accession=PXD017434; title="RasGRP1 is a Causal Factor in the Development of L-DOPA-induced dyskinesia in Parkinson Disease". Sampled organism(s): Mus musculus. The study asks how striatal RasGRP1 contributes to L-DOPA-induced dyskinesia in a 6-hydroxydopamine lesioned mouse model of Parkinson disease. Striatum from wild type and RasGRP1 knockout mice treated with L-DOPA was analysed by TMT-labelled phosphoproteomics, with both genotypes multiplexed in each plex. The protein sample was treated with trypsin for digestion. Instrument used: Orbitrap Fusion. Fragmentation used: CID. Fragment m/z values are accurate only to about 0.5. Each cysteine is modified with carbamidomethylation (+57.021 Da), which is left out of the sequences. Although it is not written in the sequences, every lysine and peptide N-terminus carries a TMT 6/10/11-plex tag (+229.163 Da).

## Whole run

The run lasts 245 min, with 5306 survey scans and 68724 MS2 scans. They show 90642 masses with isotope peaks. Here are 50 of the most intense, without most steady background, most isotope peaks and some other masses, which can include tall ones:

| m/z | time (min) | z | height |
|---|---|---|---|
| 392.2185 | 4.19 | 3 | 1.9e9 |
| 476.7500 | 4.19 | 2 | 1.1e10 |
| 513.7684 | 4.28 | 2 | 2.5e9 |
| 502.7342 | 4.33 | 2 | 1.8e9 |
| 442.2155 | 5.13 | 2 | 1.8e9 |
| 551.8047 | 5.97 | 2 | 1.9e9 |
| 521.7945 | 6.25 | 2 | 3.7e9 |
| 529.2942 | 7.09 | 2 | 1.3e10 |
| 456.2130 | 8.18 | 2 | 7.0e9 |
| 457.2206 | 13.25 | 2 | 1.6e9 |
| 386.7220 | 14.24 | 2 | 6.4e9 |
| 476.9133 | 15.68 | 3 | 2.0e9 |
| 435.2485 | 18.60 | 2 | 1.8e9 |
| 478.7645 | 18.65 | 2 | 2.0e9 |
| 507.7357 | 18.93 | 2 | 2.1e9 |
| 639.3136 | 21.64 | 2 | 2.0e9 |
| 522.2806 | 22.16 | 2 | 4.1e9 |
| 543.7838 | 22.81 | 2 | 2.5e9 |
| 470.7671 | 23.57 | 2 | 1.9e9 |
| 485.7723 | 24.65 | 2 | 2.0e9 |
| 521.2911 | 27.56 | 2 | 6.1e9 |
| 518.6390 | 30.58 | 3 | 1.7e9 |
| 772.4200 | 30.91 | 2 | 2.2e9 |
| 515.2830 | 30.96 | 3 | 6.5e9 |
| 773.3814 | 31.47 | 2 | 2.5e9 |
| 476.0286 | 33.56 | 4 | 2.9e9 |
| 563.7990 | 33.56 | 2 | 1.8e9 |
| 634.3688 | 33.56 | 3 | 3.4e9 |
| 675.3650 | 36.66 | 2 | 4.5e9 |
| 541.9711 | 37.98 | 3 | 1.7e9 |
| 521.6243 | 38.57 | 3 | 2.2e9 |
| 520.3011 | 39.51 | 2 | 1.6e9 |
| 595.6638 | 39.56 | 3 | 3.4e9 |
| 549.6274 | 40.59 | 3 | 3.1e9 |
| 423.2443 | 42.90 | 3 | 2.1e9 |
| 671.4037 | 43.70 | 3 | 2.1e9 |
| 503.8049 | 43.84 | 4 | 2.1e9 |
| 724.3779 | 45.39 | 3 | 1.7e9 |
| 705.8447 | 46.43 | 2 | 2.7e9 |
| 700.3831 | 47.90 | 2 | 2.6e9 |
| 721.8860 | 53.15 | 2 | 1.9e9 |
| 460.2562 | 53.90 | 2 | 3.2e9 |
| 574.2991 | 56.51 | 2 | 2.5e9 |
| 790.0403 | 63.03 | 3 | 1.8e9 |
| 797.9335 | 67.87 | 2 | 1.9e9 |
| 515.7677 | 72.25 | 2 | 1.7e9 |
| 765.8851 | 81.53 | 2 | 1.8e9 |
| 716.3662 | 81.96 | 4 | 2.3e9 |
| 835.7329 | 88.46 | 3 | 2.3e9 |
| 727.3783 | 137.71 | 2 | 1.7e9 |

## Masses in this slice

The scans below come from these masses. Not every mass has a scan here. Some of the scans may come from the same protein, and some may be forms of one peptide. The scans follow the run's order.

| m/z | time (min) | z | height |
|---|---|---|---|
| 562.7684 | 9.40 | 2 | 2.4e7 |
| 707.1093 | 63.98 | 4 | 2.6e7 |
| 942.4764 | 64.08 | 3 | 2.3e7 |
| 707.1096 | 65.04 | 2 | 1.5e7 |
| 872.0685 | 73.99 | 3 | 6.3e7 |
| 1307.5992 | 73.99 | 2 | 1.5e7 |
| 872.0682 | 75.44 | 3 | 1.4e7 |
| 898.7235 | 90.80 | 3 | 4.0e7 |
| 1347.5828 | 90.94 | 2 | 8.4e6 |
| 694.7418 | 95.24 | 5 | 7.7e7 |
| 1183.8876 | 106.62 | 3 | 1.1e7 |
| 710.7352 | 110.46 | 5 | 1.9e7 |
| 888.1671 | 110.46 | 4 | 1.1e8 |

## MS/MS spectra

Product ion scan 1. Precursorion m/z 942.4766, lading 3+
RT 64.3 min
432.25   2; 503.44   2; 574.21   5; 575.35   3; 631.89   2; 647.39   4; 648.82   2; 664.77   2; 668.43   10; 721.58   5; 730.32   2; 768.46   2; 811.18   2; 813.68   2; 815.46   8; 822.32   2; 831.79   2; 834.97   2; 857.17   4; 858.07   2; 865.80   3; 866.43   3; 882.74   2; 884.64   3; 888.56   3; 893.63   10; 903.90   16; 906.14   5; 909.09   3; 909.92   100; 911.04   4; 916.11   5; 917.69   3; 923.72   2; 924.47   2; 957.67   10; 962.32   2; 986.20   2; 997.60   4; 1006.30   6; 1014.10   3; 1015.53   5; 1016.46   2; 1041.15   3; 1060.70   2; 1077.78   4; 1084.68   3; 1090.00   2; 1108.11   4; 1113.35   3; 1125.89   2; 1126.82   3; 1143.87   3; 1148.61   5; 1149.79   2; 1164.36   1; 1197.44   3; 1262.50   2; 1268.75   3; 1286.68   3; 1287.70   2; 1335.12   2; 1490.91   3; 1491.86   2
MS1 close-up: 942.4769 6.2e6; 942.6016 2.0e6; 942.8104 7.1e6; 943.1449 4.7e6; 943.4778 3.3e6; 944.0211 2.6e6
Peaks accounted for: y4 (647.39), y6 +PA (815.46), y8 +AE (1015.53), y11 +PSS (1286.68), b2 +SD (432.25), b4 +AA (574.21), b14++ (906.14), y20-H3PO4++ (1148.61), b11-H3PO4++ (721.58), b18-H3PO4++ (1041.15), parent-H3PO4+++ (909.92), y8 iso1 (1016.46), y11 iso1 (1287.70)
Proposed peptide: SDAAPAAS(+79.97)DSKPSSAEPAPSSK (highly likely, 90%); alternatively SDAAPAASDS(+79.97)KPSSAEPAPSSK (less likely, 5%)
The fragments leave the site open.

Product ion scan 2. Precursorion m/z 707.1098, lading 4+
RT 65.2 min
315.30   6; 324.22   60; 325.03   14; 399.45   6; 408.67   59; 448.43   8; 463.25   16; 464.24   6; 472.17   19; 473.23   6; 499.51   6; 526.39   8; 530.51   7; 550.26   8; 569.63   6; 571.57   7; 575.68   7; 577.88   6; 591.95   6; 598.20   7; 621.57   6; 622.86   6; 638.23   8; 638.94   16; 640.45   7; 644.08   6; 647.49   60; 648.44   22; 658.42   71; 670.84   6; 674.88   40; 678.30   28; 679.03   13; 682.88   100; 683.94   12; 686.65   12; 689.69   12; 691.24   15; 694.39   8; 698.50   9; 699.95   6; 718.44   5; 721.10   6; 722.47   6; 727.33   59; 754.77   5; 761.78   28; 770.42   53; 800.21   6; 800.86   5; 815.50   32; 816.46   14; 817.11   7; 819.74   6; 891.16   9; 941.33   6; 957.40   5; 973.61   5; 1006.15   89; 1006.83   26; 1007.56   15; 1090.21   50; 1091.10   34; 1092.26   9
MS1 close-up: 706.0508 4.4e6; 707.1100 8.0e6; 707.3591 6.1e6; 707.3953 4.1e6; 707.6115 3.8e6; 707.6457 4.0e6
Peaks accounted for: y2 +SK (463.25), y3 +S (550.26), y4 +P (647.49), y4++ (324.22), y5 +A (718.44), y6 +P (815.50), y11++ (644.08), y15++ (1006.83), b11++ (770.42), b16++ (1006.15), b18++ +PA (1090.21), b11-H2O++ or b11-NH3++ (761.78), parent-H3PO4++++ (682.88), y2 iso1 (464.24), y4 iso1 (648.44), y6 iso1 (816.46)
Proposed peptide: SDAAPAAS(+79.97)DSKPSSAEPAPSSK (about even, 40%); alternatively SDAAPAASDS(+79.97)KPSSAEPAPSSK (less likely, 20%); alternatively SDAAPAASDSKPSS(+79.97)AEPAPSSK (less likely, 10%); alternatively SDAAPAASDSKPS(+79.97)SAEPAPSSK (less likely, 10%)
The fragments leave the site open.

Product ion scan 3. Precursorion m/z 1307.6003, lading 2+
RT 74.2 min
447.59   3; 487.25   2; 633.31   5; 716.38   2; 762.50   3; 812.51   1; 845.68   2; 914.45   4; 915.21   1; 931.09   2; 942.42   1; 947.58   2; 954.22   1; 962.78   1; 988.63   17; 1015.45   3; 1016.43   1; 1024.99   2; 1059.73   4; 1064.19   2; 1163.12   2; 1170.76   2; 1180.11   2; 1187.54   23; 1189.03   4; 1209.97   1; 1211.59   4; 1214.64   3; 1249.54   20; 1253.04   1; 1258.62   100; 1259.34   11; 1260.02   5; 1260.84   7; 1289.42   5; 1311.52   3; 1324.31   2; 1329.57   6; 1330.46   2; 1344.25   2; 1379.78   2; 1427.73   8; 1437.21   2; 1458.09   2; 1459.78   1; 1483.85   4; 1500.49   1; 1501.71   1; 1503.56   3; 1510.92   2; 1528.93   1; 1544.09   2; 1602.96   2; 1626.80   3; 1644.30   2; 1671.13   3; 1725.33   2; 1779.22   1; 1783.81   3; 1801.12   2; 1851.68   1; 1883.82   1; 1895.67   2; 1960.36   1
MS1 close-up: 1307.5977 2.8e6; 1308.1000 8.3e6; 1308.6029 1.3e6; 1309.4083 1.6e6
Peaks accounted for: y2 +AK (447.59), y4 +GE (633.31), y5 +E (762.50), y7 +PE (988.63), y8 +A (1059.73), y10 +GA (1187.54), b3 +AGE (487.25), b7 (845.68), b13 (1427.73), b16 +GAA (1626.80), y14-H2O (1483.85), b8-H3PO4 (914.45), b9-H3PO4 (1015.45), b12-H3PO4 (1214.64), b13-H3PO4 (1329.57), b16-H3PO4 (1528.93), parent-H3PO4++ (1258.62), b9-H3PO4 iso1 (1016.43), b13-H3PO4 iso1 (1330.46)
Proposed peptide: AGEASAES(+79.97)TGAADGAAPEEGEAK (highly likely, 85%); alternatively AGEASAEST(+79.97)GAADGAAPEEGEAK (less likely, 10%)
The fragments leave the site open.

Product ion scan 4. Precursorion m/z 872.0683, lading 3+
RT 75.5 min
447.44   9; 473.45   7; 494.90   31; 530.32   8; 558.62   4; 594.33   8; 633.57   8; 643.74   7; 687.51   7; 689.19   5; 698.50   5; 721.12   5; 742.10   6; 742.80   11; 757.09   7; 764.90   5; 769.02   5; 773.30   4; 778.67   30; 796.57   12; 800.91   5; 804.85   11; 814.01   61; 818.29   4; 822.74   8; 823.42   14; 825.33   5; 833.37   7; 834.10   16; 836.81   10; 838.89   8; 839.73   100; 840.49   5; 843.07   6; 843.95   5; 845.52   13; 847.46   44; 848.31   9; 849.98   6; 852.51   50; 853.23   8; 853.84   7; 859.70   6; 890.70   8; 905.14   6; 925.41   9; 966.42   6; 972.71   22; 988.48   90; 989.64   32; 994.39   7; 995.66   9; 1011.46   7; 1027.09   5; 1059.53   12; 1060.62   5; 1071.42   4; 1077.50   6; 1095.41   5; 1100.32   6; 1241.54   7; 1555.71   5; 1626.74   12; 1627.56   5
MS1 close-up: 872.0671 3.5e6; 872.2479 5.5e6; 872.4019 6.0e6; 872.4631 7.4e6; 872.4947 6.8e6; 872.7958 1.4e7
Same neutral mass as scan 3, in a different charge state. A modification may sit on another residue here, which would move the fragments between the two sites. Shared peaks include scan 3's b16, y2, y4, y7 and y8.
Peaks accounted for: y2 +AK (447.44), y4 +GE (633.57), y7 +PEE (988.48), y7++ (494.90), y8 +A (1059.53), y10++ +GA (594.33), y12++ +AD (687.51), y16++ (845.52), b6 (796.57), b7 +E (925.41), b11 (1241.54), b15 (1555.71), b15++ (778.67), b16 +A (1626.74), b16++ (814.01), b6-H3PO4 (698.50), b8-H2O (994.39), b9-H2O (1095.41), b16-H3PO4++ (764.90), b16-H2O++ (804.85), y16-H2O++ or y16-NH3++ (836.81), parent-H3PO4+++ (839.73), y7 iso1 (989.64), y8 iso1 (1060.62), b16 iso1 (1627.56)
Proposed peptide: AGEAS(+79.97)AESTGAADGAAPEEGEAK (more likely than not, 75%); alternatively AGEASAES(+79.97)TGAADGAAPEEGEAK (less likely, 10%)
The fragments leave the site open.

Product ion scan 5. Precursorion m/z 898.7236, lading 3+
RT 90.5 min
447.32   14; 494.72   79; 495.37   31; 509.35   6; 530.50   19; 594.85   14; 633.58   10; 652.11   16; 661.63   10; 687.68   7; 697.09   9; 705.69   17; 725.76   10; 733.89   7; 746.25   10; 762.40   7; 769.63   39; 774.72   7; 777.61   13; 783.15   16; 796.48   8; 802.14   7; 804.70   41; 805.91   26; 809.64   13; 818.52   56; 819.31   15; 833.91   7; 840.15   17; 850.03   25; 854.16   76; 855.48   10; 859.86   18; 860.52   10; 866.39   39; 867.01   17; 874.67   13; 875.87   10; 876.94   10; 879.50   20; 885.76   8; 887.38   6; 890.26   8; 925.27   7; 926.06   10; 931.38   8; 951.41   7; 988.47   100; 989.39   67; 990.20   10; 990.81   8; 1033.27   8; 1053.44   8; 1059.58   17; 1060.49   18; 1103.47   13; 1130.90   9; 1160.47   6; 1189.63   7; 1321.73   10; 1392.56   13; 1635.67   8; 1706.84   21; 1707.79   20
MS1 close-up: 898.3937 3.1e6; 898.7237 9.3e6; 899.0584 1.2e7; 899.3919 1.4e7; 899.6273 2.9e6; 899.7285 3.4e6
Relative to scan 3, this peptide measures about 79.96 Da heavier. Shared peaks include that scan's y2, y4, y5, y7 and y8. Shifted by that mass: scan 3's b7 to 925.27, b16 to 1706.84.
Peaks accounted for: y2 +AK (447.32), y4 +GE (633.58), y5 +E (762.40), y7 +PE (988.47), y7++ (494.72), y8 +A (1059.58), y8++ (530.50), y11++ +DGA (652.11), y15++ (802.14), y16++ +S(+79.97) (885.76), b6 (796.48), b7 +E (925.27), b11++ (661.63), b12 +A (1392.56), b12++ (697.09), b14++ +DG (783.15), b15 +A (1635.67), b15++ (818.52), b16 +A (1706.84), b16++ (854.16), b13-H3PO4++ (705.69), b14-H3PO4++ (733.89), b15-H3PO4++ (769.63), b16-H3PO4++ (804.70), parent-H3PO4+++ (866.39), y7 iso1 (989.39), b16 iso1 (1707.79)
Proposed peptide: AGEAS(+79.97)AES(+79.97)TGAADGAAPEEGEAK (more likely than not, 70%); alternatively AGEAS(+79.97)AEST(+79.97)GAADGAAPEEGEAK (less likely, 25%)
The fragments leave the site open.

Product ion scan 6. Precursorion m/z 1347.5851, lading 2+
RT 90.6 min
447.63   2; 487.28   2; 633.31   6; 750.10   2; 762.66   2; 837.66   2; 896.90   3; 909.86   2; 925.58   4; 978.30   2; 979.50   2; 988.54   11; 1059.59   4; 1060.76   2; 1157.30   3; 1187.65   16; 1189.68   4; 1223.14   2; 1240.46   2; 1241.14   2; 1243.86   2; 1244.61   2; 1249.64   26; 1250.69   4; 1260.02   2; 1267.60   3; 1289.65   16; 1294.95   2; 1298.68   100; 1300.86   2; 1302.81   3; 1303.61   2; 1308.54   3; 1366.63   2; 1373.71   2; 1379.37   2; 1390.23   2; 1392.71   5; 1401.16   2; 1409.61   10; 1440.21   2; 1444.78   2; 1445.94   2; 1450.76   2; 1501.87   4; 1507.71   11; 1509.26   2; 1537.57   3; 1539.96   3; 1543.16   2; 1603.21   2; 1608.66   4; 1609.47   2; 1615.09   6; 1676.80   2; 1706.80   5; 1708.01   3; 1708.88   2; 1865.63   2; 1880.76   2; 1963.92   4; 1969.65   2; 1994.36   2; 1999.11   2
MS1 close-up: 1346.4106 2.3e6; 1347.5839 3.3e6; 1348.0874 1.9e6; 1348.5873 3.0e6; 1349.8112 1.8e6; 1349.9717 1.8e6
Relative to scan 3, this peptide measures about 79.97 Da heavier. Recurring here: that scan's b3, y5, y7, y8 and y10. Moved by the same mass: scan 3's b7 to 925.58, b13 to 1507.71, b16 to 1706.80.
Peaks accounted for: y5 (762.66), y7 +PE (988.54), y8 +A (1059.59), y10 +GA (1187.65), y11 +D (1302.81), y12 +A (1373.71), y14 +GA (1501.87), b3 +AGE (487.28), b7 (925.58), b12 (1392.71), b13 +D (1507.71), b16 +GAA (1706.80), b13-H3PO4 (1409.61), b16-H3PO4 (1608.66), b19-H3PO4 (1963.92), parent-H3PO4++ (1298.68), y8 iso1 (1060.76), b16-H3PO4 iso1 (1609.47)
Proposed peptide: AGEAS(+79.97)AES(+79.97)TGAADGAAPEEGEAK (more likely than not, 65%); alternatively AGEAS(+79.97)AEST(+79.97)GAADGAAPEEGEAK (less likely, 25%); alternatively AGEASAES(+79.97)T(+79.97)GAADGAAPEEGEAK (less likely, 10%)
The fragments leave the site open.

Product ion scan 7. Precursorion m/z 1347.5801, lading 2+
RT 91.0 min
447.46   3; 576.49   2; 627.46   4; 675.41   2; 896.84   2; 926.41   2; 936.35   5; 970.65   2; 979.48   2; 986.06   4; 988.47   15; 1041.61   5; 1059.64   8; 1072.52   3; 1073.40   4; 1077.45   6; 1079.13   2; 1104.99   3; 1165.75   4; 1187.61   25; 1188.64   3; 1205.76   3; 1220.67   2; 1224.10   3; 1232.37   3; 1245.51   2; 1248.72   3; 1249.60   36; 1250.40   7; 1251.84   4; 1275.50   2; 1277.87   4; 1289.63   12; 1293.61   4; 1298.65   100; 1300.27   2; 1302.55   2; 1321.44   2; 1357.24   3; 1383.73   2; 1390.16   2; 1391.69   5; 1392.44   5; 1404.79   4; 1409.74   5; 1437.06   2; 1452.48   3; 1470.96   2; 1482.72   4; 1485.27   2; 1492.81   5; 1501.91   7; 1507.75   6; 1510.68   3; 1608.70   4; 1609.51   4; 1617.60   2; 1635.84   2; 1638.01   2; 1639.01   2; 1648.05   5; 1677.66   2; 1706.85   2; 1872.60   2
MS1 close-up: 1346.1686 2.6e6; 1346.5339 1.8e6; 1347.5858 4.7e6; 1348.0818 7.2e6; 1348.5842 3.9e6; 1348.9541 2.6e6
Compared with scan 3, this peptide measures about 79.96 Da heavier. Shared peaks include that scan's y2, y7, y8 and y10. Moved by the same mass: that scan's b13 to 1507.75, b16 to 1706.85.
Peaks accounted for: y2 +AK (447.46), y3 +E (576.49), y7 (988.47), y8 +A (1059.64), y10 +GA (1187.61), y14 (1501.91), b11 (1321.44), b12 +A (1392.44), b13 +D (1507.75), b16 +GAA (1706.85), y8-H2O (1041.61), b5-H3PO4 (627.46), b10-H2O (1232.37), b13-H3PO4 (1409.74), b15-H2O (1617.60), b16-H3PO4 (1608.70), parent-H3PO4++ (1298.65), y10 iso1 (1188.64), b16-H3PO4 iso1 (1609.51)
Proposed peptide: AGEAS(+79.97)AES(+79.97)TGAADGAAPEEGEAK (about even, 60%); alternatively AGEAS(+79.97)AEST(+79.97)GAADGAAPEEGEAK (less likely, 20%); alternatively AGEASAES(+79.97)T(+79.97)GAADGAAPEEGEAK (less likely, 10%)
The fragments leave the site open.

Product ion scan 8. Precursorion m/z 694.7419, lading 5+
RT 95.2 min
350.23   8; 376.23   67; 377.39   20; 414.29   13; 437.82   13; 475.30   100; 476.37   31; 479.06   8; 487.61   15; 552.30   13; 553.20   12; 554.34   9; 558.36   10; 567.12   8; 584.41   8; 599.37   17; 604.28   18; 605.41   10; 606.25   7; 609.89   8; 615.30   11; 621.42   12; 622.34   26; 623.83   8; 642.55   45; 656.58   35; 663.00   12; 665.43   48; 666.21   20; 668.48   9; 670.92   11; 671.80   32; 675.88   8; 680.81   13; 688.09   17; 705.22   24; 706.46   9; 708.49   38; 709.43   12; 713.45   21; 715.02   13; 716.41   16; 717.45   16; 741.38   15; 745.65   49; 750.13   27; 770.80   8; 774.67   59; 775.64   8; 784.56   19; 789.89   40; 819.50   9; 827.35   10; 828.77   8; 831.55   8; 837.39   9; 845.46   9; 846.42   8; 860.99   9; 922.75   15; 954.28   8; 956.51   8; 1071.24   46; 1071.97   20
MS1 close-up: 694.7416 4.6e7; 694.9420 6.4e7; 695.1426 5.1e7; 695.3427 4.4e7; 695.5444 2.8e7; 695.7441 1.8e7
Peaks accounted for: y1 +K (376.23), y2 +V (475.30), y3 +E (604.28), y4 +T (705.22), y11++ (665.43), y18+++ (789.89), b4 (558.36), b5 +G (615.30), b6 +T (716.41), b7 +E (845.46), b16++ (1071.24), b8-H2O (956.51), y1 iso1 (377.39), y2 iso1 (476.37)
Proposed peptide: AEGAGTEEEGT(+79.97)PKESEPQAAADATEVK (about even, 60%); alternatively AEGAGTEEEGTPKES(+79.97)EPQAAADATEVK (less likely, 30%)
The fragments leave the site open.

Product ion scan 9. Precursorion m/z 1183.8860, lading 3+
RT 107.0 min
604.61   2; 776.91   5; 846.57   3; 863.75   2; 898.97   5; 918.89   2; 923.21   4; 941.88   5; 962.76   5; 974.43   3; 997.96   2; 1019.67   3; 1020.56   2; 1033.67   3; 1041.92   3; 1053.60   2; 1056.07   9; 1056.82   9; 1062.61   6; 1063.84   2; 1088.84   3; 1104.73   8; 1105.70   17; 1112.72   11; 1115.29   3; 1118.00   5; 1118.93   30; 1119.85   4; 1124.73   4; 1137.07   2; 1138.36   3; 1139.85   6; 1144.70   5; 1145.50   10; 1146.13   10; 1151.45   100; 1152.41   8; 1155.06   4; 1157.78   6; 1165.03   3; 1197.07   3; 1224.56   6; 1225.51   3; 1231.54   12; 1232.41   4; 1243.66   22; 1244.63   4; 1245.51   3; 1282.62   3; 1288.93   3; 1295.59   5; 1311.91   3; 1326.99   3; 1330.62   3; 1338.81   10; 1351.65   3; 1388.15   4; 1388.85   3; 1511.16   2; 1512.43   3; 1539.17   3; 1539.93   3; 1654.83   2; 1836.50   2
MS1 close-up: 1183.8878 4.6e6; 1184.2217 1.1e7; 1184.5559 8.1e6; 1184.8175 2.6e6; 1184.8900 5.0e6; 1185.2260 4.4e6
Peaks accounted for: y3 +EVK (604.61), y7 (962.76), y8 +A (1033.67), y9 +A (1104.73), y15++ (1056.82), y19++ (1288.93), y11-H2O (1311.91), b11-H3PO4 (1243.66), b15-H3PO4++ (997.96), b22-H3PO4++ (1338.81), b26-H3PO4++ (1539.17), parent-H3PO4+++ (1151.45), b11-H3PO4 iso1 (1244.63)
Proposed peptide: AEGAGTEEEGT(+79.97)PKES(+79.97)EPQAAADATEVK (highly likely, 95%)

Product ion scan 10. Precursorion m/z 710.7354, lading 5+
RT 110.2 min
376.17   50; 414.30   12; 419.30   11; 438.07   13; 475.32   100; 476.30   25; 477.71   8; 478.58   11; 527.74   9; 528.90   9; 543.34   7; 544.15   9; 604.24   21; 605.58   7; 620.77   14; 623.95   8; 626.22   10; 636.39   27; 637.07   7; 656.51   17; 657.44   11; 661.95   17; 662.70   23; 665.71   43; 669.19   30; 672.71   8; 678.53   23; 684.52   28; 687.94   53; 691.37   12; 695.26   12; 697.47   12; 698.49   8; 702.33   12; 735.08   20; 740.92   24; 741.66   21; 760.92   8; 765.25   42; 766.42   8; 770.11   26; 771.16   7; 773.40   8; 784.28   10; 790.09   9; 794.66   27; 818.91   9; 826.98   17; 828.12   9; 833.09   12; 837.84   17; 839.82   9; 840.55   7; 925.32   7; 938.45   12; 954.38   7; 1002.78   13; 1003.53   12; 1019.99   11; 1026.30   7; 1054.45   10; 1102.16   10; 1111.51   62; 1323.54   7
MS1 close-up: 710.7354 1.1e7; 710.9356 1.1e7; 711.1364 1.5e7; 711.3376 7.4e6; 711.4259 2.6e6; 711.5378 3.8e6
Peaks accounted for: y1 +K (376.17), y2 +V (475.32), y3 +E (604.24), y11++ (665.71), y13++ +SE (773.40), y14++ +E (837.84), b7 (925.32), b8 +E (1054.45), b13++ (938.45), b14++ +E (1002.78), b9-H3PO4++ (543.34), b11-H3PO4 (1323.54), b14-H3PO4++ (954.38), a8 (1026.30), parent-H3PO4^5 (691.37), y2 iso1 (476.30)
Proposed peptide: AEGAGT(+79.97)EEEGT(+79.97)PKESEPQAAADATEVK (highly likely, 95%)

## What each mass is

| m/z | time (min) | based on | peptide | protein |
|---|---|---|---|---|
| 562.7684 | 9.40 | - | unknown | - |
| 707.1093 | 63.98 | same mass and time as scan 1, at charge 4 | SDAAPAAS(+79.97)DSKPSSAEPAPSSK (site uncertain) | Basp1 |
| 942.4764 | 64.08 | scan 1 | SDAAPAAS(+79.97)DSKPSSAEPAPSSK (site uncertain) | Basp1 |
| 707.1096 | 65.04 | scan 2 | SDAAPAAS(+79.97)DSKPSSAEPAPSSK (only a guess) | Basp1, if the peptide is right |
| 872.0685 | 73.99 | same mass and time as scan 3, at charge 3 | AGEASAES(+79.97)TGAADGAAPEEGEAK (site uncertain) | Basp1 |
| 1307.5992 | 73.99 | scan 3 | AGEASAES(+79.97)TGAADGAAPEEGEAK (site uncertain) | Basp1 |
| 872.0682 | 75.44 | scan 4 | AGEAS(+79.97)AESTGAADGAAPEEGEAK (site uncertain) | Basp1 |
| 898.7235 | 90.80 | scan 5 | AGEAS(+79.97)AES(+79.97)TGAADGAAPEEGEAK (site uncertain) | Basp1 |
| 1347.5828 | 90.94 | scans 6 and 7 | AGEAS(+79.97)AES(+79.97)TGAADGAAPEEGEAK (site uncertain) | Basp1 |
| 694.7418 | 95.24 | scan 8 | AEGAGTEEEGT(+79.97)PKESEPQAAADATEVK (site uncertain) | Basp1 |
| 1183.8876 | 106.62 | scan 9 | AEGAGTEEEGT(+79.97)PKES(+79.97)EPQAAADATEVK | Basp1 |
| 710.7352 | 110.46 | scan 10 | AEGAGT(+79.97)EEEGT(+79.97)PKESEPQAAADATEVK | Basp1 |
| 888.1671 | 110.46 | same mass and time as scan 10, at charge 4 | AEGAGT(+79.97)EEEGT(+79.97)PKESEPQAAADATEVK | Basp1 |

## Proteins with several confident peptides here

- Scans 1, 3, 4, 5, 6, 7, 8, 9 and 10: 3 peptides of Brain acid soluble protein 1 (Basp1, Q91XV3). These scans cover residues 26-52, 124-146 and 160-181 of its 226 residues. Scan 2 may belong here too.